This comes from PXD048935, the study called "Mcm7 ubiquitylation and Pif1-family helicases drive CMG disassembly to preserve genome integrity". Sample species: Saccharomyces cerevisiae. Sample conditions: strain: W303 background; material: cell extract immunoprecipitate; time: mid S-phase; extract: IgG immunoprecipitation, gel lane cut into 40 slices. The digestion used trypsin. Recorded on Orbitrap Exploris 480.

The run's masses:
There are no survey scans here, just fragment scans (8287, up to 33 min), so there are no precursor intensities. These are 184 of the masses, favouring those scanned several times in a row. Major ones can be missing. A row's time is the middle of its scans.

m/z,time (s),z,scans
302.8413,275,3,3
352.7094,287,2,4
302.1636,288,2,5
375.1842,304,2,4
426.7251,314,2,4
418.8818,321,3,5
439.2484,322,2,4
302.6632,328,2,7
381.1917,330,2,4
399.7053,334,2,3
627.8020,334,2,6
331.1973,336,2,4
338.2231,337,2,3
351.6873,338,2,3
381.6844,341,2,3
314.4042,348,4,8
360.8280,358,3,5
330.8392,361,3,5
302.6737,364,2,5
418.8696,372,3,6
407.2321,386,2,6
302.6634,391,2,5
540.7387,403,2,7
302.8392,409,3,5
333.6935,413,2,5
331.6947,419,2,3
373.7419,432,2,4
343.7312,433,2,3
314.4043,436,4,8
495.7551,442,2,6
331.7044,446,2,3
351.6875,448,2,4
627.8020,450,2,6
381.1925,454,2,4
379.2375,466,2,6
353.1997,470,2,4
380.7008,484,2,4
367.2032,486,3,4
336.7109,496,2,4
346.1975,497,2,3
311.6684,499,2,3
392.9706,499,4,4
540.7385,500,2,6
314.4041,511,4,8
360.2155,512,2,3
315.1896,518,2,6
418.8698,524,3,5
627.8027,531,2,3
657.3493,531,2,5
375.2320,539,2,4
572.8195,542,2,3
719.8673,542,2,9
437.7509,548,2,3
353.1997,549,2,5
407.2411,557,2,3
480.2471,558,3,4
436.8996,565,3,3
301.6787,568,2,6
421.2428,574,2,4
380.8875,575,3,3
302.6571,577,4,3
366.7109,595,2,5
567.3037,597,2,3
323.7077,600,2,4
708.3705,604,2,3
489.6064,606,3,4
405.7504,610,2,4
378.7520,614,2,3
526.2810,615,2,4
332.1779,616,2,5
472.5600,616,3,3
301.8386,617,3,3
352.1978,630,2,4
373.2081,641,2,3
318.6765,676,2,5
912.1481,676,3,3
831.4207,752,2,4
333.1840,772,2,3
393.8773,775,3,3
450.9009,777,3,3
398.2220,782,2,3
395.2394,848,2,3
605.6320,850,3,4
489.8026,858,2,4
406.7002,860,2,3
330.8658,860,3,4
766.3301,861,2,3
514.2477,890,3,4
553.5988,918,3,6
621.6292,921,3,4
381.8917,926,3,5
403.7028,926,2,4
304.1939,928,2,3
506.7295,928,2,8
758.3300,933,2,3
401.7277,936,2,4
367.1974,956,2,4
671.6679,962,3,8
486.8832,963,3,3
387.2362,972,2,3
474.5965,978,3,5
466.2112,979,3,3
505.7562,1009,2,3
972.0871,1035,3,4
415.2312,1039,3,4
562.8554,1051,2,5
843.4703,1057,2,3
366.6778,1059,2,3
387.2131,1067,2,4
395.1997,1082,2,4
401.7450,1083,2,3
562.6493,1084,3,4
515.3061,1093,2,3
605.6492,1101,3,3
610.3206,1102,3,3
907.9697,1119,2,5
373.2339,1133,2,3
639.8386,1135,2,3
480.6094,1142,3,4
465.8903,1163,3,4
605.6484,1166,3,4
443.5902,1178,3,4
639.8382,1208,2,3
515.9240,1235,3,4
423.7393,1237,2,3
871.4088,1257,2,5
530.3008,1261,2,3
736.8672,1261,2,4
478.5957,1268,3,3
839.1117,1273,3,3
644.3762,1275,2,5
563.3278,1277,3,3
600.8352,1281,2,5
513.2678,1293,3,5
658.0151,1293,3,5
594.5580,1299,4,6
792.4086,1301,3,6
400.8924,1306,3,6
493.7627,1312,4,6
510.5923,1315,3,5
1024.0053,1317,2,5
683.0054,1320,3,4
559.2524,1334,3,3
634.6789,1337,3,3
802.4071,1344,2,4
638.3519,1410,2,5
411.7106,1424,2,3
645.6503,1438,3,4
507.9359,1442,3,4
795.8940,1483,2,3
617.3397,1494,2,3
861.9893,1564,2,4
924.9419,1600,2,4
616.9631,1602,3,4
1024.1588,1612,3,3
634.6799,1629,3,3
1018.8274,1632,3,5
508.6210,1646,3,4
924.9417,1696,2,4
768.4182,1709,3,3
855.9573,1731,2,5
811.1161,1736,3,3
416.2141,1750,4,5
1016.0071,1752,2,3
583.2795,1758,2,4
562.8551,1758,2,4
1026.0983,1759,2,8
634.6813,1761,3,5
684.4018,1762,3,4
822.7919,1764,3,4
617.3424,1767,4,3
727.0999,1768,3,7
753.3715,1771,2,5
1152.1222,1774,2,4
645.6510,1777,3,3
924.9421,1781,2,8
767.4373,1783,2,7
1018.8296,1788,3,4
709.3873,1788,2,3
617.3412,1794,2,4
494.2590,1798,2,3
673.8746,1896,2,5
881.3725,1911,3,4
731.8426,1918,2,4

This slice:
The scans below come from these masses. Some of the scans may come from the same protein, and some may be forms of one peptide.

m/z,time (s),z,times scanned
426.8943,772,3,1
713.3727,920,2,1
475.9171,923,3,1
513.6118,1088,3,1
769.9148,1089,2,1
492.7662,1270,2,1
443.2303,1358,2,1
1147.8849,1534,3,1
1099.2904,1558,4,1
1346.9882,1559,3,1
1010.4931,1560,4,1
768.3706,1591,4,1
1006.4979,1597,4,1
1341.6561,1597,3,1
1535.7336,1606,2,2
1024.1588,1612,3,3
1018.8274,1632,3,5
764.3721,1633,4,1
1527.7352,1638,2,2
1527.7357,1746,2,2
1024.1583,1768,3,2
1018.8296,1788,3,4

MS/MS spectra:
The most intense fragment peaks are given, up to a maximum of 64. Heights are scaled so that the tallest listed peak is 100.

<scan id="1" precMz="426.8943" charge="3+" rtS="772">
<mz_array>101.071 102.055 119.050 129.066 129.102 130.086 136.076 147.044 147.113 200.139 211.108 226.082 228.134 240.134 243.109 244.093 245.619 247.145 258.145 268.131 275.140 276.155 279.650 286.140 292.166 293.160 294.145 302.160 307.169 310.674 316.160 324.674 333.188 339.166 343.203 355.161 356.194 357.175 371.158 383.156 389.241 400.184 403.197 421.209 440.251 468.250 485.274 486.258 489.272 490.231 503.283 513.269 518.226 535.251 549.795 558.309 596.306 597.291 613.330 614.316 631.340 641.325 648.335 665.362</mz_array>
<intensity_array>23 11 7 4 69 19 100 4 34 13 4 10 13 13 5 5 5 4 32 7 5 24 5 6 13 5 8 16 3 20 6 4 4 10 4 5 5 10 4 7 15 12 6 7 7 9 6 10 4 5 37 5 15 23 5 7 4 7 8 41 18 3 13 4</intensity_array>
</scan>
Interpreted peaks: 147.113 y1; 276.155 y2; 389.241 y3; 503.283 y4; 631.340 y5; 558.309 y9++; 292.166 b2; 421.209 b3; 211.108 b3++; 535.251 b4; 268.131 b4++; 648.335 b5; 324.674 b5++; 129.102 y1-H2O; 130.086 y1-NH3; 258.145 y2-H2O; 485.274 y4-H2O; 486.258 y4-NH3; 613.330 y5-H2O; 614.316 y5-NH3; 307.169 y5-H2O++; 549.795 y9-NH3++; 275.140 b2-NH3; 403.197 b3-H2O; 518.226 b4-NH3; 316.160 b5-NH3++; 200.139 internal NL-CO; 226.082 internal EN-H2O; 228.134 internal NL; 243.109 internal QN; 244.093 internal EN; 339.166 internal ENL-H2O; 356.194 internal NLQ; 357.175 internal ENL; 101.071 Imm-Q; 102.055 Imm-E; 136.076 Imm-Y
Possible sequences:
1. YKENLQNLEK - 99%
Protein: Protein DIA2 (DIA2, Q08496)

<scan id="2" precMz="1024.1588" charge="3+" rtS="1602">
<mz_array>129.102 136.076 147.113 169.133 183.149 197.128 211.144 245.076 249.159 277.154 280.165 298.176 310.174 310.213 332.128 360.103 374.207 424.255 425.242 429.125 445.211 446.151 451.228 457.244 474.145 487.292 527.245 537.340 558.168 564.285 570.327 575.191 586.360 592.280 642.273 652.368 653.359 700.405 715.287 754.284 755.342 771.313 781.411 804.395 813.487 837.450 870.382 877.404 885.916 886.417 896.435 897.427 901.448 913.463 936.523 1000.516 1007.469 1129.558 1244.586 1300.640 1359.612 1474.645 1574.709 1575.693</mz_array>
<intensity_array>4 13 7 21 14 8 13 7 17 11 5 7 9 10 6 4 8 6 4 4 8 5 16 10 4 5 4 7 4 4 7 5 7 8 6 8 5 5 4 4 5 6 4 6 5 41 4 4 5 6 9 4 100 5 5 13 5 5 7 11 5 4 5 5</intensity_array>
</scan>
Interpreted peaks: 147.113 y1; 310.174 y2; 457.244 y3; 570.327 y4; 804.395 y6; 901.448 y7; 451.228 y7++; 1000.516 y8; 1129.558 y9; 1244.586 y10; 1359.612 y11; 1574.709 y13; 885.916 y15++; 277.154 b2; 374.207 b3; 487.292 b4; 586.360 b5; 700.405 b6; 813.487 b7; 1300.640 b11; 129.102 y1-H2O; 837.450 y7-CH4SO; 936.523 y8-CH4SO; 877.404 y15-NH3++; 249.159 a2; 169.133 internal PV-CO; 183.149 internal PI-CO; 197.128 internal PV; 211.144 internal PI; 245.076 internal DE; 280.165 internal PVT-H2O; 298.176 internal PVT; 310.213 internal PIV; 332.128 internal PSM[Oxidation]; 360.103 internal DED; 424.255 internal PIVN; 445.211 internal PSM[Oxidation]L; 446.151 internal TNDD; 474.145 internal NDDE; 527.245 internal PVTND; 537.340 internal PIVNL; 592.280 internal PSM[Oxidation]LF; 642.273 internal PVTNDD; 652.368 internal PIVNLD; 755.342 internal PSM[Oxidation]LFY; 136.076 Imm-Y; 886.417 y15++ isotope
Possible sequences:
1. LYPIVNLDEDQPVTNDDEVPSM[Oxidation]LFYK - 99%
Protein: Protein DIA2 (DIA2, Q08496)

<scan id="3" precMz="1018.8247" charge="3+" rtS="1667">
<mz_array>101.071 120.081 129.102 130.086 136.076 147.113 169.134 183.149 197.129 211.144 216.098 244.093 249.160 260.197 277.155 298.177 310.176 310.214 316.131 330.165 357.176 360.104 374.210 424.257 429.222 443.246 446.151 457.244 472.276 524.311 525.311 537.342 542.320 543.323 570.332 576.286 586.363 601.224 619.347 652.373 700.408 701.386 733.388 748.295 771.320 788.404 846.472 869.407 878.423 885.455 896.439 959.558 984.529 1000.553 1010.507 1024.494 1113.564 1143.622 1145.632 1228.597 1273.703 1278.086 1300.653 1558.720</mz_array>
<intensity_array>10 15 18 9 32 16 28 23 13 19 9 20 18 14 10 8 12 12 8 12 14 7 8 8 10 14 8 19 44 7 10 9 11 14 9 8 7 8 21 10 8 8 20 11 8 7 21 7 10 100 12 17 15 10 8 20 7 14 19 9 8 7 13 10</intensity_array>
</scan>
Relative to scan 2, this peptide measures about 16.00 Da lighter. Shared peaks include that scan's b3, b5, b6, b11, y1, y2, y3 and y4. Moved by the same mass: scan 2's y6 to 788.404, y7 to 885.455, y8 to 984.529, y9 to 1113.564, y10 to 1228.597.
Interpreted peaks: 147.113 y1; 310.176 y2; 457.244 y3; 570.332 y4; 788.404 y6; 885.455 y7; 984.529 y8; 1113.564 y9; 1228.597 y10; 1558.720 y13; 277.155 b2; 374.210 b3; 586.363 b5; 700.408 b6; 1300.653 b11; 129.102 y1-H2O; 130.086 y1-NH3; 869.407 y15-NH3++; 249.160 a2; 298.177 internal PVT; 310.214 internal PIV; 316.131 internal PSM; 360.104 internal DED; 424.257 internal PIVN; 446.151 internal TNDD; 537.342 internal PIVNL; 576.286 internal PSMLF; 652.373 internal PIVNLD; 101.071 Imm-Q; 120.081 Imm-F; 136.076 Imm-Y
Possible sequences:
1. LYPIVNLDEDQPVTNDDEVPSMLFYK - 99%
Protein: Protein DIA2 (DIA2, Q08496)

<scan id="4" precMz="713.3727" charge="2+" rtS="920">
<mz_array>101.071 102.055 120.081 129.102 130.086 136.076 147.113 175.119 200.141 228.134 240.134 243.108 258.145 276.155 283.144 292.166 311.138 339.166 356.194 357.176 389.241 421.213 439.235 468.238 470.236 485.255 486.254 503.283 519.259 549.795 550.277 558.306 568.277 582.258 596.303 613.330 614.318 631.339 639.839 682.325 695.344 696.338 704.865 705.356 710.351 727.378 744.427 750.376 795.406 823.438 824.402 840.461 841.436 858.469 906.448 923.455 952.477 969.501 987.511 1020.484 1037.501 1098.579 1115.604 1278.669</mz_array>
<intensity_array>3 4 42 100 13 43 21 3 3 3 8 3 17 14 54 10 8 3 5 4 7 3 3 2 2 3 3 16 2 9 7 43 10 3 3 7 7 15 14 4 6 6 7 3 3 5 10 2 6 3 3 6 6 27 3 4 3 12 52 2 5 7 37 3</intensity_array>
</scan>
Compared with scan 1, the neutral mass is about 147.07 Da heavier. Recurring here: scan 1's y1, y2, y3, y4, y5 and y9++. Shifted by that mass: that scan's b2 to 439.235 (b3 here), b3 to 568.277 (b4 here), b4 to 682.325 (b5 here), b5 to 795.406 (b6 here).
Interpreted peaks: 147.113 y1; 276.155 y2; 389.241 y3; 503.283 y4; 631.339 y5; 744.427 y6; 858.469 y7; 987.511 y8; 1115.604 y9; 558.306 y9++; 1278.669 y10; 639.839 y10++; 311.138 b2; 439.235 b3; 568.277 b4; 682.325 b5; 795.406 b6; 923.455 b7; 1037.501 b8; 519.259 b8++; 129.102 y1-H2O; 130.086 y1-NH3; 258.145 y2-H2O; 486.254 y4-NH3; 613.330 y5-H2O; 614.318 y5-NH3; 840.461 y7-H2O; 841.436 y7-NH3; 969.501 y8-H2O; 485.255 y8-H2O++; 1098.579 y9-NH3; 549.795 y9-NH3++; 906.448 b7-NH3; 1020.484 b8-NH3; 283.144 a2; 704.865 p-NH3++; 200.141 internal NL-CO; 228.134 internal NL; 243.108 internal QN; 292.166 internal YK; 339.166 internal ENL-H2O; 356.194 internal NLQ; 357.176 internal ENL; 470.236 internal NLQN; 101.071 Imm-Q; 102.055 Imm-E; 120.081 Imm-F; 136.076 Imm-Y
Possible sequences:
1. FYKENLQNLEK - 99%
Protein: Protein DIA2 (DIA2, Q08496)

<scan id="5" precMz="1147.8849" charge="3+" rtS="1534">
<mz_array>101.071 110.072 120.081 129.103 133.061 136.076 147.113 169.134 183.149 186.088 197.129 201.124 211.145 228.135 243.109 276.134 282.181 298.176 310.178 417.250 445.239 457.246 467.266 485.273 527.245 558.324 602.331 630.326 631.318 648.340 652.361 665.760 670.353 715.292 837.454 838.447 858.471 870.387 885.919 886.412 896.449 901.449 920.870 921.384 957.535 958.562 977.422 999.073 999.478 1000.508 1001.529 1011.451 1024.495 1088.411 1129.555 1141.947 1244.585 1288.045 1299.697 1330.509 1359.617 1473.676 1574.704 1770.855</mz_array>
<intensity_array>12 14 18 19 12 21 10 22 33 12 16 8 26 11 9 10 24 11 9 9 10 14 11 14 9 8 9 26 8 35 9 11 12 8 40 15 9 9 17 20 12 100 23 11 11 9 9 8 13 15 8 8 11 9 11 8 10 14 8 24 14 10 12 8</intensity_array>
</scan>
Against scan 2, this peptide measures about 371.18 Da heavier. Recurring here: scan 2's y3, y7, y8, y9, y10, y11, y13 and y15++. Moved by the same mass: scan 2's b2 to 648.340 (b5 here), b4 to 858.471 (b7 here), b5 to 957.535 (b8 here).
Interpreted peaks: 147.113 y1; 310.178 y2; 457.246 y3; 901.449 y7; 1000.508 y8; 1129.555 y9; 1244.585 y10; 1359.617 y11; 1473.676 y12; 1574.704 y13; 885.919 y15++; 485.273 b4; 648.340 b5; 858.471 b7; 957.535 b8; 1299.697 b11; 129.103 y1-H2O; 837.454 y7-CH4SO; 467.266 b4-H2O; 630.326 b5-H2O; 631.318 b5-NH3; 169.134 internal PV-CO; 183.149 internal PI-CO; 197.129 internal PV; 201.124 internal VT; 211.145 internal PI; 228.135 internal NL; 298.176 internal PVT; 527.245 internal PVTND; 101.071 Imm-Q; 120.081 Imm-F; 136.076 Imm-Y
Possible sequences:
1. ENKLYPIVNLDEDQPVTNDDEVPSM[Oxidation]LFYK - 98%
Protein: Protein DIA2 (DIA2, Q08496)

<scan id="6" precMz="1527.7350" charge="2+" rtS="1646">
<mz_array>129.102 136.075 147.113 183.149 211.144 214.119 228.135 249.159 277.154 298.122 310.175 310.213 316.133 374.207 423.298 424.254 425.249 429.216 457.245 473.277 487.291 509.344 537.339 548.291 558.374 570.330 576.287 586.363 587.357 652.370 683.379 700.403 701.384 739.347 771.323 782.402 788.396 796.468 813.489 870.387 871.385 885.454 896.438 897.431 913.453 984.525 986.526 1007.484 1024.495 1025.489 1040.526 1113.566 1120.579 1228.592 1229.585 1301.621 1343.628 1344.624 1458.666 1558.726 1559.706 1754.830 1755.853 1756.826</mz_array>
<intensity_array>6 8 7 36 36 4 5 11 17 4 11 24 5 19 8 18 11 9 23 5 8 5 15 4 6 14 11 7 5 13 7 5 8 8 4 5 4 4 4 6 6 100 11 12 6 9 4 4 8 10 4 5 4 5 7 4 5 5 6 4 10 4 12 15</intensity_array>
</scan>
Same neutral mass as scan 3, at another charge and at about the same time. The peaks in common include scan 3's y2, y3, y4, y6, y7, y8, y9 and y10.
Interpreted peaks: 147.113 y1; 310.175 y2; 457.245 y3; 570.330 y4; 788.396 y6; 885.454 y7; 984.525 y8; 1113.566 y9; 1228.592 y10; 1343.628 y11; 1754.830 y15; 277.154 b2; 374.207 b3; 487.291 b4; 586.363 b5; 700.403 b6; 813.489 b7; 129.102 y1-H2O; 683.379 b6-NH3; 796.468 b7-NH3; 1040.526 b9-NH3; 249.159 a2; 183.149 internal PI-CO; 211.144 internal PI; 214.119 internal VN; 228.135 internal NL; 298.122 internal PSM-H2O; 310.213 internal PIV; 316.133 internal PSM; 424.254 internal PIVN; 429.216 internal PSML; 473.277 internal YPIV; 537.339 internal PIVNL; 576.287 internal PSMLF; 652.370 internal PIVNLD; 739.347 internal PSMLFY; 136.075 Imm-Y; 1229.585 y10 isotope; 1344.624 y11 isotope
Possible sequences:
1. LYPIVNLDEDQPVTNDDEVPSMLFYK - 99%
Protein: Protein DIA2 (DIA2, Q08496)

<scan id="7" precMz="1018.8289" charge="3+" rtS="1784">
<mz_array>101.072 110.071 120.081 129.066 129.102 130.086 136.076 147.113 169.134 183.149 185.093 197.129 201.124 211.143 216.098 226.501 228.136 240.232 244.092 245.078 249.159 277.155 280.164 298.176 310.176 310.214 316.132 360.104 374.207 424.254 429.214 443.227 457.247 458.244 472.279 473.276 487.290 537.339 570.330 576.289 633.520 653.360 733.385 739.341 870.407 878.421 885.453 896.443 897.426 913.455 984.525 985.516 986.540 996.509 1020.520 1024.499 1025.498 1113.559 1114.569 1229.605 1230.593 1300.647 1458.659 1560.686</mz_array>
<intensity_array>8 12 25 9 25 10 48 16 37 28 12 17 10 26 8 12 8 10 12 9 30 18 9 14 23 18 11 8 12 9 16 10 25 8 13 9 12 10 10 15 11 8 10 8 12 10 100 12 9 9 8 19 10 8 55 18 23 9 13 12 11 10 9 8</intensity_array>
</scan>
Same neutral mass as scan 6, in a different charge state, but 2 min later. The peaks in common include that scan's b4, y1, y2, y3, y4, y7, y8 and y9.
Interpreted peaks: 147.113 y1; 310.176 y2; 457.247 y3; 570.330 y4; 885.453 y7; 443.227 y7++; 984.525 y8; 1113.559 y9; 277.155 b2; 374.207 b3; 487.290 b4; 1300.647 b11; 129.102 y1-H2O; 130.086 y1-NH3; 249.159 a2; 280.164 internal PVT-H2O; 298.176 internal PVT; 310.214 internal PIV; 316.132 internal PSM; 360.104 internal DED; 424.254 internal PIVN; 429.214 internal PSML; 473.276 internal YPIV; 537.339 internal PIVNL; 576.289 internal PSMLF; 101.072 Imm-Q; 120.081 Imm-F; 136.076 Imm-Y
Possible sequences:
1. LYPIVNLDEDQPVTNDDEVPSMLFYK - 90%
Protein: Protein DIA2 (DIA2, Q08496)

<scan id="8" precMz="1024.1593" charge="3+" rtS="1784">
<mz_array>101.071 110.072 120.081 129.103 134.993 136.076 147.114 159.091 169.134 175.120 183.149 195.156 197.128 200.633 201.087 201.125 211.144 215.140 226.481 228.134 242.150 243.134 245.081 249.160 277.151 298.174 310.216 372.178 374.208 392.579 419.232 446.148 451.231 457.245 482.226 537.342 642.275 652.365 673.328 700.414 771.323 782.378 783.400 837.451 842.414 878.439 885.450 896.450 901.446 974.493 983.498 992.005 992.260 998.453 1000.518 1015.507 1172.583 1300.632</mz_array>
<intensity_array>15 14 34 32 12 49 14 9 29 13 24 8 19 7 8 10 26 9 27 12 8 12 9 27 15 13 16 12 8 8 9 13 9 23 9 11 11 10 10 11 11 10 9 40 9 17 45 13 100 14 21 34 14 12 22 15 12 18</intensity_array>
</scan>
Same precursor as scan 2, but 3 min later. Shared peaks include scan 2's b3, b6, b11, y1, y3, y7, y7++ and y8.
Interpreted peaks: 147.114 y1; 457.245 y3; 901.446 y7; 451.231 y7++; 1000.518 y8; 277.151 b2; 374.208 b3; 700.414 b6; 1172.583 b10; 1300.632 b11; 129.103 y1-H2O; 837.451 y7-CH4SO; 419.232 y7-CH4SO++; 983.498 y8-NH3; 998.453 y17-H2O++; 249.160 a2; 298.174 internal PVT; 537.342 internal PIVNL; 642.275 internal PVTNDD; 652.365 internal PIVNLD; 101.071 Imm-Q; 120.081 Imm-F; 136.076 Imm-Y
Possible sequences:
1. LYPIVNLDEDQPVTNDDEVPSM[Oxidation]LFYK - 90%
Protein: Protein DIA2 (DIA2, Q08496)

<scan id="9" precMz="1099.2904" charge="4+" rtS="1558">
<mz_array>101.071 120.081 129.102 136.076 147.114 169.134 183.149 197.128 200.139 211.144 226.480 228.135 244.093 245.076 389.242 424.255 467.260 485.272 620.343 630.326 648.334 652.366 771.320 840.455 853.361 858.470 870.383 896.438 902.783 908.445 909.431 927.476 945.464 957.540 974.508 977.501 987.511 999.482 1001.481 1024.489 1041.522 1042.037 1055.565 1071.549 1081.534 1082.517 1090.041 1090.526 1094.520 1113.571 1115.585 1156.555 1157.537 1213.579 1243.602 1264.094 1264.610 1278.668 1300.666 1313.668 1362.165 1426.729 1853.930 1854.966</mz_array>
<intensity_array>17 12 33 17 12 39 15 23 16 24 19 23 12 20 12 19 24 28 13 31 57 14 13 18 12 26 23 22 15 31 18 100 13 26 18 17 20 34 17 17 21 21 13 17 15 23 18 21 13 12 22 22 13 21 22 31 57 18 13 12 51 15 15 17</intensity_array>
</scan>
Against scan 4, the neutral mass is about 2968.40 Da heavier. The peaks in common include scan 4's y1, y3, y8 and y10.
Interpreted peaks: 147.114 y1; 389.242 y3; 987.511 y8; 1278.668 y10; 1853.930 y15; 927.476 y15++; 1041.522 y17++; 1156.555 y19++; 1213.579 y20++; 1264.094 y21++; 1362.165 y23++; 908.445 y23+++; 244.093 b2; 485.272 b4; 648.334 b5; 858.470 b7; 957.540 b8; 129.102 y1-H2O; 1090.041 y18-H2O++; 467.260 b4-H2O; 630.326 b5-H2O; 840.455 b7-H2O; 1090.526 b19-H2O++; 620.343 a5; 169.134 internal PV-CO; 183.149 internal PI-CO; 197.128 internal PV; 200.139 internal NL-CO; 211.144 internal PI; 228.135 internal NL; 245.076 internal DE; 424.255 internal PIVN; 652.366 internal PIVNLD; 101.071 Imm-Q; 120.081 Imm-F; 136.076 Imm-Y
Possible sequences:
1. ENKLYPIVNLDEDQPVTNDDEVPSMLFYKENLQNLEK - 90%
Protein: Protein DIA2 (DIA2, Q08496)

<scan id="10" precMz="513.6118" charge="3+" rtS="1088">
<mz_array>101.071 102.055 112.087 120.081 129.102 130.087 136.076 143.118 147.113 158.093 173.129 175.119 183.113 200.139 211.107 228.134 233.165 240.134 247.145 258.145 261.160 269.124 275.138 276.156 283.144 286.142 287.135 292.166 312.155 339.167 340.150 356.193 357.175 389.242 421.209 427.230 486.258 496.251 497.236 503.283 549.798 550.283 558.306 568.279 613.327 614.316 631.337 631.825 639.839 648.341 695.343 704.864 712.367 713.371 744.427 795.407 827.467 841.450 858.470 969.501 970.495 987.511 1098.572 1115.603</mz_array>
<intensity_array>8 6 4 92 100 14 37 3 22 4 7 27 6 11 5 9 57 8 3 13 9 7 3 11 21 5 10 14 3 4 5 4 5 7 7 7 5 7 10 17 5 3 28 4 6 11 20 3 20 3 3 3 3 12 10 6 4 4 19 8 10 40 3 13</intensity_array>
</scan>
Relative to scan 4, the neutral mass is about 113.08 Da heavier. Recurring here: that scan's y4, y5, y6, y7, y8, y9, y9++ and y10++. Moved by the same mass: that scan's b5 to 795.407 (b6 here).
Interpreted peaks: 147.113 y1; 276.156 y2; 389.242 y3; 503.283 y4; 631.337 y5; 744.427 y6; 858.470 y7; 987.511 y8; 1115.603 y9; 558.306 y9++; 639.839 y10++; 713.371 y11++; 261.160 b2; 795.407 b6; 129.102 y1-H2O; 130.087 y1-NH3; 258.145 y2-H2O; 486.258 y4-NH3; 613.327 y5-H2O; 614.316 y5-NH3; 969.501 y8-H2O; 1098.572 y9-NH3; 549.798 y9-NH3++; 704.864 y11-NH3++; 233.165 a2; 200.139 internal NL-CO; 228.134 internal NL; 292.166 internal YK; 339.167 internal ENL-H2O; 356.193 internal NLQ; 357.175 internal ENL; 421.209 internal YKE; 568.279 internal FYKE; 101.071 Imm-Q; 102.055 Imm-E; 120.081 Imm-F; 136.076 Imm-Y
Possible sequences:
1. LFYKENLQNLEK - 99%
Protein: Protein DIA2 (DIA2, Q08496)

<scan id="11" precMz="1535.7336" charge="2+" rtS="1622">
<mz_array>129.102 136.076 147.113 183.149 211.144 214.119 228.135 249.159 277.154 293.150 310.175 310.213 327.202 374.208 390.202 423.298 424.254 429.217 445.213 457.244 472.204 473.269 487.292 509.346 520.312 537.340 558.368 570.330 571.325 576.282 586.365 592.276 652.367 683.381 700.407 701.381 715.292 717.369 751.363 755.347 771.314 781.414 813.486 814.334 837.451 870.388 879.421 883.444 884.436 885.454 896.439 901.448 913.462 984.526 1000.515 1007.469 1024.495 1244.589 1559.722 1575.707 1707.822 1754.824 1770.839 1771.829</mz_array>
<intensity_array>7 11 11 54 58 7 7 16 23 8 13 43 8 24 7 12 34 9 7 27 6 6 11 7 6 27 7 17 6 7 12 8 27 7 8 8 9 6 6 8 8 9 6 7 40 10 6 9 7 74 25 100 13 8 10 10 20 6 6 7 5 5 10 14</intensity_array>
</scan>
The same neutral mass as scan 2, in a different charge state and at about the same time. Recurring here: scan 2's b7, y1, y2, y3, y4, y7, y8 and y10.
Interpreted peaks: 147.113 y1; 310.175 y2; 457.244 y3; 570.330 y4; 717.369 y5; 901.448 y7; 1000.515 y8; 1244.589 y10; 1770.839 y15; 1007.469 y17++; 277.154 b2; 374.208 b3; 487.292 b4; 586.365 b5; 700.407 b6; 813.486 b7; 129.102 y1-H2O; 293.150 y2-NH3; 837.451 y7-CH4SO; 883.444 y7-H2O; 884.436 y7-NH3; 683.381 b6-NH3; 249.159 a2; 558.368 a5; 310.213 internal PIV; 327.202 internal IVN; 424.254 internal PIVN; 445.213 internal PSM[Oxidation]L; 472.204 internal NLDE; 537.340 internal PIVNL; 652.367 internal PIVNLD; 755.347 internal PSM[Oxidation]LFY; 136.076 Imm-Y; 1771.829 y15 isotope
Possible sequences:
1. LYPIVNLDEDQPVTNDDEVPSM[Oxidation]LFYK - 99%
Protein: Protein DIA2 (DIA2, Q08496)

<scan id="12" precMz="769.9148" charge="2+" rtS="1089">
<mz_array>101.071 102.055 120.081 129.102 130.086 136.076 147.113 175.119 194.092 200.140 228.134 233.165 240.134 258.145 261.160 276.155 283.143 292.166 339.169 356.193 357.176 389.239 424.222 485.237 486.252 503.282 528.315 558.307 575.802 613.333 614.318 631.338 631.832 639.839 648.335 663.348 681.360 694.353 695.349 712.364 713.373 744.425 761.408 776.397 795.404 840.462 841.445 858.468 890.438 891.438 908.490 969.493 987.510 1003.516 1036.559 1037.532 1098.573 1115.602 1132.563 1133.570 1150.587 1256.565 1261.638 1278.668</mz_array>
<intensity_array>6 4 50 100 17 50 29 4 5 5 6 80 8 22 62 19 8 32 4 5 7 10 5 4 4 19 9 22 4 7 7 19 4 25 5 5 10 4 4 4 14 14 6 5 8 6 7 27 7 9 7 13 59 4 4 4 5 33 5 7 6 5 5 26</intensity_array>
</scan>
Same neutral mass as scan 10, in a different charge state and at about the same time. The peaks in common include that scan's y5, y6, y7, y8, y9, y9++, y10++ and y11++.
Interpreted peaks: 147.113 y1; 276.155 y2; 389.239 y3; 503.282 y4; 631.338 y5; 744.425 y6; 858.468 y7; 987.510 y8; 1115.602 y9; 558.307 y9++; 1278.668 y10; 639.839 y10++; 713.373 y11++; 261.160 b2; 424.222 b3; 681.360 b5; 795.404 b6; 908.490 b7; 1150.587 b9; 575.802 b9++; 129.102 y1-H2O; 130.086 y1-NH3; 258.145 y2-H2O; 486.252 y4-NH3; 613.333 y5-H2O; 614.318 y5-NH3; 840.462 y7-H2O; 841.445 y7-NH3; 969.493 y8-H2O; 1098.573 y9-NH3; 1261.638 y10-NH3; 663.348 b5-H2O; 1133.570 b9-NH3; 233.165 a2; 761.408 p-NH3++; 200.140 internal NL-CO; 228.134 internal NL; 292.166 internal YK; 339.169 internal ENL-H2O; 356.193 internal NLQ; 357.176 internal ENL; 485.237 internal ENLQ; 101.071 Imm-Q; 102.055 Imm-E; 120.081 Imm-F; 136.076 Imm-Y
Possible sequences:
1. LFYKENLQNLEK - 99%
Protein: Protein DIA2 (DIA2, Q08496)

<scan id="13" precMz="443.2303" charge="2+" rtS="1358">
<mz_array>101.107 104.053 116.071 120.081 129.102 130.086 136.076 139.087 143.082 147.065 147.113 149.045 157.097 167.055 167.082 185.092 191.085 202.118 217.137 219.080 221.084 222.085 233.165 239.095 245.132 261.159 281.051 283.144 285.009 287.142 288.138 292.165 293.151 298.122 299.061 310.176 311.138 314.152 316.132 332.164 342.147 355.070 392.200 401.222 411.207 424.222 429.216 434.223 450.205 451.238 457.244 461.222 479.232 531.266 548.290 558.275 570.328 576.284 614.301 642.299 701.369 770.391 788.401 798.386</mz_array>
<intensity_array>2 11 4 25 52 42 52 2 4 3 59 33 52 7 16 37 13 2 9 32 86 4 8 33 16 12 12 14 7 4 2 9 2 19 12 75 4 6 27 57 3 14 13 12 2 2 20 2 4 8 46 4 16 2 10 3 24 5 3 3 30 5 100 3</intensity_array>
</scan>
Relative to scan 3, the neutral mass is about 2169.01 Da lighter. The peaks in common include that scan's y1, y2, y3, y4 and y6.
Interpreted peaks: 147.113 y1; 310.176 y2; 457.244 y3; 570.328 y4; 701.369 y5; 788.401 y6; 185.092 b2; 316.132 b3; 429.216 b4; 576.284 b5; 129.102 y1-H2O; 130.086 y1-NH3; 292.165 y2-H2O; 293.151 y2-NH3; 770.391 y6-H2O; 167.082 b2-H2O; 298.122 b3-H2O; 411.207 b4-H2O; 558.275 b5-H2O; 157.097 a2; 288.138 a3; 401.222 a4; 548.290 a5; 434.223 p-H2O++; 191.085 internal SM-CO; 217.137 internal ML-CO; 219.080 internal SM; 233.165 internal LF-CO; 245.132 internal ML; 261.159 internal LF; 283.144 internal FY-CO; 311.138 internal FY; 314.152 internal SML-H2O; 332.164 internal SML; 392.200 internal MLF; 424.222 internal LFY; 479.232 internal SMLF; 101.107 Imm-K; 104.053 Imm-M; 120.081 Imm-F; 136.076 Imm-Y
Possible sequences:
1. PSMLFYK - 99%
Protein: Protein DIA2 (DIA2, Q08496)

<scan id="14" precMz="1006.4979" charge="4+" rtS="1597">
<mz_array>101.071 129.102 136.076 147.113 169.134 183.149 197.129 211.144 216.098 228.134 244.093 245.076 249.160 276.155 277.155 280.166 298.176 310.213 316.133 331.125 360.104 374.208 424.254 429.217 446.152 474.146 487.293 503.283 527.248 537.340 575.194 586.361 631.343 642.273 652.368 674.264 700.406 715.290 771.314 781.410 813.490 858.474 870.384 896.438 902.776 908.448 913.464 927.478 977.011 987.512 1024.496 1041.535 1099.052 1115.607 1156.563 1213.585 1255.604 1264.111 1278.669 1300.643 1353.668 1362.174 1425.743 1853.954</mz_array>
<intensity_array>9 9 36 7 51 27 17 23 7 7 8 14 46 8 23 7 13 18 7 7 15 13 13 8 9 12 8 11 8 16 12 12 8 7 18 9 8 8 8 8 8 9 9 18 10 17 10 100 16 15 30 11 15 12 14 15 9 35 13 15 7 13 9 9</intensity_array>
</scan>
Relative to scan 9, the neutral mass is about 371.17 Da lighter. Shared peaks include that scan's y15, y15++, y17++, y19++, y20++, y21++, y23++ and y23+++. Moved by the same mass: scan 9's b7 to 487.293 (b4 here), b8 to 586.361 (b5 here).
Interpreted peaks: 147.113 y1; 276.155 y2; 503.283 y4; 631.343 y5; 858.474 y7; 987.512 y8; 1115.607 y9; 1278.669 y10; 1425.743 y11; 1853.954 y15; 927.478 y15++; 977.011 y16++; 1041.535 y17++; 1099.052 y18++; 1156.563 y19++; 1213.585 y20++; 1264.111 y21++; 1362.174 y23++; 908.448 y23+++; 277.155 b2; 374.208 b3; 487.293 b4; 586.361 b5; 700.406 b6; 813.490 b7; 1300.643 b11; 129.102 y1-H2O; 1255.604 y21-NH3++; 1353.668 y23-NH3++; 249.160 a2; 169.134 internal PV-CO; 183.149 internal PI-CO; 197.129 internal PV; 211.144 internal PI; 216.098 internal TN; 228.134 internal NL; 244.093 internal DQ; 245.076 internal DE; 280.166 internal PVT-H2O; 298.176 internal PVT; 310.213 internal PIV; 316.133 internal PSM; 331.125 internal TND; 360.104 internal DED; 424.254 internal PIVN; 429.217 internal PSML; 446.152 internal TNDD; 474.146 internal NDDE; 527.248 internal PVTND; 537.340 internal PIVNL; 642.273 internal PVTNDD; 652.368 internal PIVNLD; 101.071 Imm-Q; 136.076 Imm-Y
Possible sequences:
1. LYPIVNLDEDQPVTNDDEVPSMLFYKENLQNLEK - 99%
Protein: Protein DIA2 (DIA2, Q08496)

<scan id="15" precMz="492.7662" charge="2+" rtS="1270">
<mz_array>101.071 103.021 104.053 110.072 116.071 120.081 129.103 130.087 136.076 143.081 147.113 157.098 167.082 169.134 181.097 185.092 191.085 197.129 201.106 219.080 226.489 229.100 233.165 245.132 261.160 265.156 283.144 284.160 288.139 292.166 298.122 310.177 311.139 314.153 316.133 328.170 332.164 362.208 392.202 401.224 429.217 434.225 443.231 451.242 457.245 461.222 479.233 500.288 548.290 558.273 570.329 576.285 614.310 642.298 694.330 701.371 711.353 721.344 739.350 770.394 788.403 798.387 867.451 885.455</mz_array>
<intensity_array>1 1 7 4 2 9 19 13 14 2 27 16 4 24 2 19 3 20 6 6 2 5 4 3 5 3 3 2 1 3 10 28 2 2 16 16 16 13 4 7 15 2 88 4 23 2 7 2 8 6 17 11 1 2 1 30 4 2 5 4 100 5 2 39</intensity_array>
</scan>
Against scan 13, this peptide measures about 99.07 Da heavier. Recurring here: that scan's y1, y2, y3, y4, y5 and y6. Moved by the same mass: that scan's b2 to 284.160 (b3 here).
Interpreted peaks: 147.113 y1; 310.177 y2; 457.245 y3; 570.329 y4; 701.371 y5; 788.403 y6; 885.455 y7; 443.231 y7++; 197.129 b2; 284.160 b3; 129.103 y1-H2O; 130.087 y1-NH3; 292.166 y2-H2O; 770.394 y6-H2O; 867.451 y7-H2O; 434.225 y7-H2O++; 169.134 a2; 157.098 internal PS-CO; 167.082 internal PS-H2O; 185.092 internal PS; 191.085 internal SM-CO; 219.080 internal SM; 233.165 internal LF-CO; 245.132 internal ML; 261.160 internal LF; 283.144 internal FY-CO; 298.122 internal PSM-H2O; 311.139 internal FY; 314.153 internal SML-H2O; 316.133 internal PSM; 332.164 internal SML; 392.202 internal MLF; 429.217 internal PSML; 479.233 internal SMLF; 576.285 internal PSMLF; 739.350 internal PSMLFY; 104.053 Imm-M; 120.081 Imm-F; 136.076 Imm-Y
Possible sequences:
1. VPSMLFYK - 99%
Protein: Protein DIA2 (DIA2, Q08496)

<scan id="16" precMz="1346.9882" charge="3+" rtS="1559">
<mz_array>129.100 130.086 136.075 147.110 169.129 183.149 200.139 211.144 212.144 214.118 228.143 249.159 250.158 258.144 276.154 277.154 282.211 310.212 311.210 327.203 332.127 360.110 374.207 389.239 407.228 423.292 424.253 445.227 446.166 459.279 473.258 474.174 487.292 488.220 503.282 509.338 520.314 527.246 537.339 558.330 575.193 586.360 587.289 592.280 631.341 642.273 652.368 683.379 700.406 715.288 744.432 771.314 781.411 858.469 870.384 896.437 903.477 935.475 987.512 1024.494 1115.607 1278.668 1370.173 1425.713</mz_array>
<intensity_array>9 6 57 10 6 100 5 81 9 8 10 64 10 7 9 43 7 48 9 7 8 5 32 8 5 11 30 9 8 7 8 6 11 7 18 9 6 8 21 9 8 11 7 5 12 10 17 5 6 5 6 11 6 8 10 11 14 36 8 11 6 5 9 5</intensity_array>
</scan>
Relative to scan 14, this peptide measures about 15.98 Da heavier. The peaks in common include scan 14's y1, y2, y4, y5, y7, y8, y9 and y10. Moved by the same mass, divided by the ion's charge: that scan's y15++ to 935.475, y23++ to 1370.173.
Interpreted peaks: 147.110 y1; 276.154 y2; 389.239 y3; 503.282 y4; 631.341 y5; 744.432 y6; 858.469 y7; 987.512 y8; 1115.607 y9; 1278.668 y10; 935.475 y15++; 1370.173 y23++; 277.154 b2; 374.207 b3; 487.292 b4; 586.360 b5; 700.406 b6; 130.086 y1-NH3; 258.144 y2-H2O; 903.477 y15-CH4SO++; 683.379 b6-NH3; 249.159 a2; 310.212 internal PIV; 327.203 internal IVN; 332.127 internal PSM[Oxidation]; 424.253 internal PIVN; 527.246 internal PVTND; 537.339 internal PIVNL; 592.280 internal PSM[Oxidation]LF; 642.273 internal PVTNDD; 652.368 internal PIVNLD; 136.075 Imm-Y
Possible sequences:
1. LYPIVNLDEDQPVTNDDEVPSM[Oxidation]LFYKENLQNLEK - 98%
Protein: Protein DIA2 (DIA2, Q08496)

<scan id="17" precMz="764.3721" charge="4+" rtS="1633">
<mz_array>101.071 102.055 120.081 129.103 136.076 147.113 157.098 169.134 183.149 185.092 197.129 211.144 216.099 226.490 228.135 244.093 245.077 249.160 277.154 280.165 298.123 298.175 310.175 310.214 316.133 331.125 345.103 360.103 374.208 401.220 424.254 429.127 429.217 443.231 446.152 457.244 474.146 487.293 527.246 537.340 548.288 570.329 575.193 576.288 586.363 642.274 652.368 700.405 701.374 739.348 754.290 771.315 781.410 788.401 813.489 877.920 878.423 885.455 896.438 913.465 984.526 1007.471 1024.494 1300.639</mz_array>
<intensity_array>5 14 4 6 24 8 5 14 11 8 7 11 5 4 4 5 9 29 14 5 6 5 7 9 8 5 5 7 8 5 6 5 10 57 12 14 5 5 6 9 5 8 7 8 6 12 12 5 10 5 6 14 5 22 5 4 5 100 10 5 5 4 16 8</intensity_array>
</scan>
The same neutral mass as scan 6, in a different charge state and at about the same time. Shared peaks include scan 6's b7, y1, y2, y3, y4, y6, y7 and y8.
Interpreted peaks: 147.113 y1; 310.175 y2; 457.244 y3; 570.329 y4; 701.374 y5; 788.401 y6; 885.455 y7; 443.231 y7++; 984.526 y8; 877.920 y15++; 277.154 b2; 374.208 b3; 487.293 b4; 586.363 b5; 700.405 b6; 813.489 b7; 1300.639 b11; 129.103 y1-H2O; 548.288 y9-H2O++; 249.160 a2; 157.098 internal PS-CO; 169.134 internal PV-CO; 183.149 internal PI-CO; 185.092 internal PS; 197.129 internal PV; 211.144 internal PI; 216.099 internal TN; 228.135 internal NL; 244.093 internal DQ; 245.077 internal DE; 280.165 internal PVT-H2O; 298.123 internal PSM-H2O; 298.175 internal PVT; 310.214 internal PIV; 316.133 internal PSM; 331.125 internal TND; 345.103 internal NDD; 360.103 internal DED; 424.254 internal PIVN; 429.217 internal PSML; 446.152 internal TNDD; 474.146 internal NDDE; 527.246 internal PVTND; 537.340 internal PIVNL; 576.288 internal PSMLF; 642.274 internal PVTNDD; 652.368 internal PIVNLD; 739.348 internal PSMLFY; 101.071 Imm-Q; 102.055 Imm-E; 120.081 Imm-F; 136.076 Imm-Y; 878.423 y15++ isotope
Possible sequences:
1. LYPIVNLDEDQPVTNDDEVPSMLFYK - 99%
Protein: Protein DIA2 (DIA2, Q08496)

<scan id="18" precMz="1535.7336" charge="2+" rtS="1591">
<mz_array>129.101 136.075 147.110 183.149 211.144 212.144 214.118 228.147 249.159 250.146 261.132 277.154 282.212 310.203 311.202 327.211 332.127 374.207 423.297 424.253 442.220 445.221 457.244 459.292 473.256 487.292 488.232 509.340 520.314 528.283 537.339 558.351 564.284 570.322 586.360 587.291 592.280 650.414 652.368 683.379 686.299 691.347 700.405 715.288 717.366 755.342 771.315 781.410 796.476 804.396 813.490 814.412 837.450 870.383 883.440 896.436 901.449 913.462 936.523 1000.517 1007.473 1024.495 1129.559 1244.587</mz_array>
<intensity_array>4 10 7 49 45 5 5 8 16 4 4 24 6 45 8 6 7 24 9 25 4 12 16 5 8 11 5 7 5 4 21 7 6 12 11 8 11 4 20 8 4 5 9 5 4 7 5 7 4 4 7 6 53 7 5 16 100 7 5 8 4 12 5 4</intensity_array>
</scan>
Same precursor as scan 11. The peaks in common include that scan's b6, b7, y1, y3, y5, y7, y8 and y10.
Interpreted peaks: 147.110 y1; 457.244 y3; 717.366 y5; 804.396 y6; 901.449 y7; 1000.517 y8; 1129.559 y9; 1244.587 y10; 277.154 b2; 374.207 b3; 487.292 b4; 586.360 b5; 700.405 b6; 813.490 b7; 129.101 y1-H2O; 837.450 y7-CH4SO; 883.440 y7-H2O; 936.523 y8-CH4SO; 683.379 b6-NH3; 249.159 a2; 332.127 internal PSM[Oxidation]; 424.253 internal PIVN; 537.339 internal PIVNL; 592.280 internal PSM[Oxidation]LF; 652.368 internal PIVNLD; 755.342 internal PSM[Oxidation]LFY; 136.075 Imm-Y
Possible sequences:
1. LYPIVNLDEDQPVTNDDEVPSM[Oxidation]LFYK - 99%
Protein: Protein DIA2 (DIA2, Q08496)

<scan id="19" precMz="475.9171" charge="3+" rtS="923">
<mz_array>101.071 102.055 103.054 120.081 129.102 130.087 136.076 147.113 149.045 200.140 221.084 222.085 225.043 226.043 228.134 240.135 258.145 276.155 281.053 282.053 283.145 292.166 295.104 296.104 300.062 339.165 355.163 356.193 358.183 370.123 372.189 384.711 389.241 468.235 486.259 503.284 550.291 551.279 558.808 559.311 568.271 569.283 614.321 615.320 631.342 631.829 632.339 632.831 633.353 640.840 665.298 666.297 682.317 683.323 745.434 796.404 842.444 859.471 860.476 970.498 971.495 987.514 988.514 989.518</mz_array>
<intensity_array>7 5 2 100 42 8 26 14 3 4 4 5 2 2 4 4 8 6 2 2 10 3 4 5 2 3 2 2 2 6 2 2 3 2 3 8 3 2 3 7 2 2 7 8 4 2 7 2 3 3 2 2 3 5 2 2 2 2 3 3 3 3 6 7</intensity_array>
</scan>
Same neutral mass as scan 4, at another charge and at about the same time. Recurring here: that scan's b4, b5, y1, y2, y3, y4, y5 and y8.
Interpreted peaks: 147.113 y1; 276.155 y2; 389.241 y3; 503.284 y4; 631.342 y5; 987.514 y8; 568.271 b4; 682.317 b5; 129.102 y1-H2O; 130.087 y1-NH3; 258.145 y2-H2O; 486.259 y4-NH3; 614.321 y5-NH3; 970.498 y8-NH3; 665.298 b5-NH3; 283.145 a2; 200.140 internal NL-CO; 228.134 internal NL; 292.166 internal YK; 356.193 internal NLQ; 372.189 internal KEN; 101.071 Imm-Q; 102.055 Imm-E; 120.081 Imm-F; 136.076 Imm-Y
Possible sequences:
1. FYKENLQNLEK - 99%
Protein: Protein DIA2 (DIA2, Q08496)

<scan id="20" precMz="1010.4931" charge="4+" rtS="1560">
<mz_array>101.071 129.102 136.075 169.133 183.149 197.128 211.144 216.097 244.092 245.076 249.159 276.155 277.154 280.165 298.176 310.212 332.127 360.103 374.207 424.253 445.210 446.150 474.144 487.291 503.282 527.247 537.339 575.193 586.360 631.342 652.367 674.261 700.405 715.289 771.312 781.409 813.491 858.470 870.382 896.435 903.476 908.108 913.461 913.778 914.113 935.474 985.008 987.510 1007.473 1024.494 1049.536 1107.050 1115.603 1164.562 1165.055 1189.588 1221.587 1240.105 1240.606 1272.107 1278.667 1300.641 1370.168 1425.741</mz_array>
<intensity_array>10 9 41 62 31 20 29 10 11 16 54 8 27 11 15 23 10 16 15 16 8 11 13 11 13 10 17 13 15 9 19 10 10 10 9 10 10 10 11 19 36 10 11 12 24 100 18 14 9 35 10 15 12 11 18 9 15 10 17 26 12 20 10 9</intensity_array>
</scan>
The same neutral mass as scan 16, at another charge and at about the same time. The peaks in common include that scan's y4, y5, y7, y8, y9, y10, y15++ and y23++.
Interpreted peaks: 276.155 y2; 503.282 y4; 631.342 y5; 858.470 y7; 987.510 y8; 1115.603 y9; 1278.667 y10; 1425.741 y11; 935.474 y15++; 985.008 y16++; 1049.536 y17++; 1107.050 y18++; 1164.562 y19++; 1221.587 y20++; 1272.107 y21++; 1370.168 y23++; 913.778 y23+++; 277.154 b2; 374.207 b3; 487.291 b4; 586.360 b5; 700.405 b6; 813.491 b7; 1300.641 b11; 129.102 y1-H2O; 903.476 y15-CH4SO++; 1240.105 y21-CH4SO++; 249.159 a2; 169.133 internal PV-CO; 183.149 internal PI-CO; 197.128 internal PV; 211.144 internal PI; 216.097 internal TN; 244.092 internal DQ; 245.076 internal DE; 280.165 internal PVT-H2O; 298.176 internal PVT; 310.212 internal PIV; 332.127 internal PSM[Oxidation]; 360.103 internal DED; 424.253 internal PIVN; 445.210 internal PSM[Oxidation]L; 446.150 internal TNDD; 474.144 internal NDDE; 527.247 internal PVTND; 537.339 internal PIVNL; 652.367 internal PIVNLD; 101.071 Imm-Q; 136.075 Imm-Y; 914.113 y23+++ isotope; 1165.055 y19++ isotope; 1240.606 y21-CH4SO++ isotope
Possible sequences:
1. LYPIVNLDEDQPVTNDDEVPSM[Oxidation]LFYKENLQNLEK - 99%
Protein: Protein DIA2 (DIA2, Q08496)

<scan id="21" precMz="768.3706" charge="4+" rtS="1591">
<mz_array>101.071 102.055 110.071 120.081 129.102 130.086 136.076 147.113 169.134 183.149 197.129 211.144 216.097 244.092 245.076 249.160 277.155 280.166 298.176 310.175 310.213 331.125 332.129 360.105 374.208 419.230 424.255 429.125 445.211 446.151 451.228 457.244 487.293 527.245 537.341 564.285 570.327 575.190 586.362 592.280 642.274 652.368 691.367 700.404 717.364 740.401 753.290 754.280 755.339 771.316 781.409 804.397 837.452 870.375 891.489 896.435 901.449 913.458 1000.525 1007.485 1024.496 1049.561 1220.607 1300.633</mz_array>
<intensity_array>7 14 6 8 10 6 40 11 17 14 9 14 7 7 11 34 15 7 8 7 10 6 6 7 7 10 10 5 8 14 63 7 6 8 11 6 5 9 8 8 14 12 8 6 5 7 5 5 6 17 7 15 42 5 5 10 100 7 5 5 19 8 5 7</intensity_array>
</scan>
Same neutral mass as scan 11, in a different charge state. The peaks in common include scan 11's b6, y1, y2, y3, y4, y5, y7 and y8.
Interpreted peaks: 147.113 y1; 310.175 y2; 457.244 y3; 570.327 y4; 717.364 y5; 804.397 y6; 901.449 y7; 451.228 y7++; 1000.525 y8; 277.155 b2; 374.208 b3; 487.293 b4; 586.362 b5; 700.404 b6; 1300.633 b11; 129.102 y1-H2O; 130.086 y1-NH3; 740.401 y6-CH4SO; 837.452 y7-CH4SO; 419.230 y7-CH4SO++; 249.160 a2; 169.134 internal PV-CO; 183.149 internal PI-CO; 197.129 internal PV; 211.144 internal PI; 216.097 internal TN; 244.092 internal DQ; 245.076 internal DE; 280.166 internal PVT-H2O; 298.176 internal PVT; 310.213 internal PIV; 331.125 internal TND; 332.129 internal PSM[Oxidation]; 360.105 internal DED; 424.255 internal PIVN; 445.211 internal PSM[Oxidation]L; 446.151 internal TNDD; 527.245 internal PVTND; 537.341 internal PIVNL; 592.280 internal PSM[Oxidation]LF; 642.274 internal PVTNDD; 652.368 internal PIVNLD; 755.339 internal PSM[Oxidation]LFY; 101.071 Imm-Q; 102.055 Imm-E; 120.081 Imm-F; 136.076 Imm-Y
Possible sequences:
1. LYPIVNLDEDQPVTNDDEVPSM[Oxidation]LFYK - 99%
Protein: Protein DIA2 (DIA2, Q08496)

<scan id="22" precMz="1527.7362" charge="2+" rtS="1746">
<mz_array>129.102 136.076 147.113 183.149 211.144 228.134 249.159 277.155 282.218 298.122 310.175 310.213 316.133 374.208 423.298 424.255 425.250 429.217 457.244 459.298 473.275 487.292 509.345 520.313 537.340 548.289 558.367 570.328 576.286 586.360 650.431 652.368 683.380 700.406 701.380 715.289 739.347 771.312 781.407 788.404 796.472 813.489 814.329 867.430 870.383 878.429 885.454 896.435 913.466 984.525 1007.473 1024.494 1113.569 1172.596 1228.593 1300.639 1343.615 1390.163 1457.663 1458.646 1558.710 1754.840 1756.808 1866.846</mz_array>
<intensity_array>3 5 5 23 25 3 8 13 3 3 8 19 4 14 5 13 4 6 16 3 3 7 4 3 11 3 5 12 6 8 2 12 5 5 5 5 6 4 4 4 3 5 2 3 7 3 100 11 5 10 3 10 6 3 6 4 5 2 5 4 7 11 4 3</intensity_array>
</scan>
Same neutral mass as scan 17, in a different charge state, but 2 min later. The peaks in common include scan 17's b11, y1, y2, y3, y4, y6, y7 and y8.
Interpreted peaks: 147.113 y1; 310.175 y2; 457.244 y3; 570.328 y4; 788.404 y6; 885.454 y7; 984.525 y8; 1113.569 y9; 1228.593 y10; 1343.615 y11; 1457.663 y12; 1558.710 y13; 1754.840 y15; 277.155 b2; 374.208 b3; 487.292 b4; 586.360 b5; 700.406 b6; 813.489 b7; 1172.596 b10; 1300.639 b11; 129.102 y1-H2O; 683.380 b6-NH3; 249.159 a2; 459.298 a4; 558.367 a5; 183.149 internal PI-CO; 211.144 internal PI; 228.134 internal NL; 298.122 internal PSM-H2O; 310.213 internal PIV; 316.133 internal PSM; 424.255 internal PIVN; 429.217 internal PSML; 473.275 internal YPIV; 537.340 internal PIVNL; 576.286 internal PSMLF; 652.368 internal PIVNLD; 739.347 internal PSMLFY; 136.076 Imm-Y
Possible sequences:
1. LYPIVNLDEDQPVTNDDEVPSMLFYK - 99%
Protein: Protein DIA2 (DIA2, Q08496)

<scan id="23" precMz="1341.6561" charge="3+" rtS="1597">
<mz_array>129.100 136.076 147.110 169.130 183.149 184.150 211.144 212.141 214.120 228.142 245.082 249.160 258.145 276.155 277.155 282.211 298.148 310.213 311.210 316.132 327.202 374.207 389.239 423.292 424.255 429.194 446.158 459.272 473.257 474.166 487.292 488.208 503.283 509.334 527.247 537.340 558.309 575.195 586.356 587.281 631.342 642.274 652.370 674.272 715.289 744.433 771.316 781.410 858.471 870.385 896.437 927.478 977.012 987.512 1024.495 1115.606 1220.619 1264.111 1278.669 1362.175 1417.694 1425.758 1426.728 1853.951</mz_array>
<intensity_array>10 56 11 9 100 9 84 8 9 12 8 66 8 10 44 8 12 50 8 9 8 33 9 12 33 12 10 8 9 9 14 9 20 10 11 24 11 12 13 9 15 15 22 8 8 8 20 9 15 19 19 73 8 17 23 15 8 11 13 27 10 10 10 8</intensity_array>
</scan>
The same neutral mass as scan 14, at another charge and at about the same time. The peaks in common include scan 14's y8, y9, y10, y15, y15++, y16++, y21++ and y23++.
Interpreted peaks: 147.110 y1; 276.155 y2; 389.239 y3; 503.283 y4; 631.342 y5; 744.433 y6; 858.471 y7; 987.512 y8; 1115.606 y9; 558.309 y9++; 1278.669 y10; 1853.951 y15; 927.478 y15++; 977.012 y16++; 1264.111 y21++; 1362.175 y23++; 277.155 b2; 374.207 b3; 487.292 b4; 586.356 b5; 258.145 y2-H2O; 1417.694 y24-NH3++; 249.160 a2; 183.149 internal PI-CO; 211.144 internal PI; 214.120 internal VN; 310.213 internal PIV; 316.132 internal PSM; 327.202 internal IVN; 424.255 internal PIVN; 527.247 internal PVTND; 537.340 internal PIVNL; 642.274 internal PVTNDD; 652.370 internal PIVNLD; 136.076 Imm-Y
Possible sequences:
1. LYPIVNLDEDQPVTNDDEVPSMLFYKENLQNLEK - 99%
Protein: Protein DIA2 (DIA2, Q08496)

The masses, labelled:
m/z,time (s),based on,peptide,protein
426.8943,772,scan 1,YKENLQNLEK,DIA2
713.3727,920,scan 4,FYKENLQNLEK,DIA2
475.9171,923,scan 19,FYKENLQNLEK,DIA2
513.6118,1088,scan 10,LFYKENLQNLEK,DIA2
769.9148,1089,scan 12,LFYKENLQNLEK,DIA2
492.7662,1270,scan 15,VPSMLFYK,DIA2
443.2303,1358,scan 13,PSMLFYK,DIA2
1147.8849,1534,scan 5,ENKLYPIVNLDEDQPVTNDDEVPSM[Oxidation]LFYK,DIA2
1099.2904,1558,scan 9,ENKLYPIVNLDEDQPVTNDDEVPSMLFYKENLQNLEK,DIA2
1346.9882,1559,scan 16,LYPIVNLDEDQPVTNDDEVPSM[Oxidation]LFYKENLQNLEK,DIA2
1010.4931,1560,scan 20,LYPIVNLDEDQPVTNDDEVPSM[Oxidation]LFYKENLQNLEK,DIA2
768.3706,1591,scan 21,LYPIVNLDEDQPVTNDDEVPSM[Oxidation]LFYK,DIA2
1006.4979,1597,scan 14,LYPIVNLDEDQPVTNDDEVPSMLFYKENLQNLEK,DIA2
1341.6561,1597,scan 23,LYPIVNLDEDQPVTNDDEVPSMLFYKENLQNLEK,DIA2
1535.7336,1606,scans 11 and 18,LYPIVNLDEDQPVTNDDEVPSM[Oxidation]LFYK,DIA2
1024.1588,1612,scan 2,LYPIVNLDEDQPVTNDDEVPSM[Oxidation]LFYK,DIA2
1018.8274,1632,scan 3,LYPIVNLDEDQPVTNDDEVPSMLFYK,DIA2
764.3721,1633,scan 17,LYPIVNLDEDQPVTNDDEVPSMLFYK,DIA2
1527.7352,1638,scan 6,LYPIVNLDEDQPVTNDDEVPSMLFYK,DIA2
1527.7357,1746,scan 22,LYPIVNLDEDQPVTNDDEVPSMLFYK,DIA2
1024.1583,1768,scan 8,LYPIVNLDEDQPVTNDDEVPSM[Oxidation]LFYK,DIA2
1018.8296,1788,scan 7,LYPIVNLDEDQPVTNDDEVPSMLFYK,DIA2

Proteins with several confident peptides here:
- Scans 1, 2, 3, 4, 5, 6, 7, 8, 9, 10, 11, 12, 13, 14, 15, 16, 17, 18, 19, 20, 21, 22 and 23: 9 peptides of Protein DIA2 (DIA2, Q08496). These scans cover residues 519-555 of its 732 residues.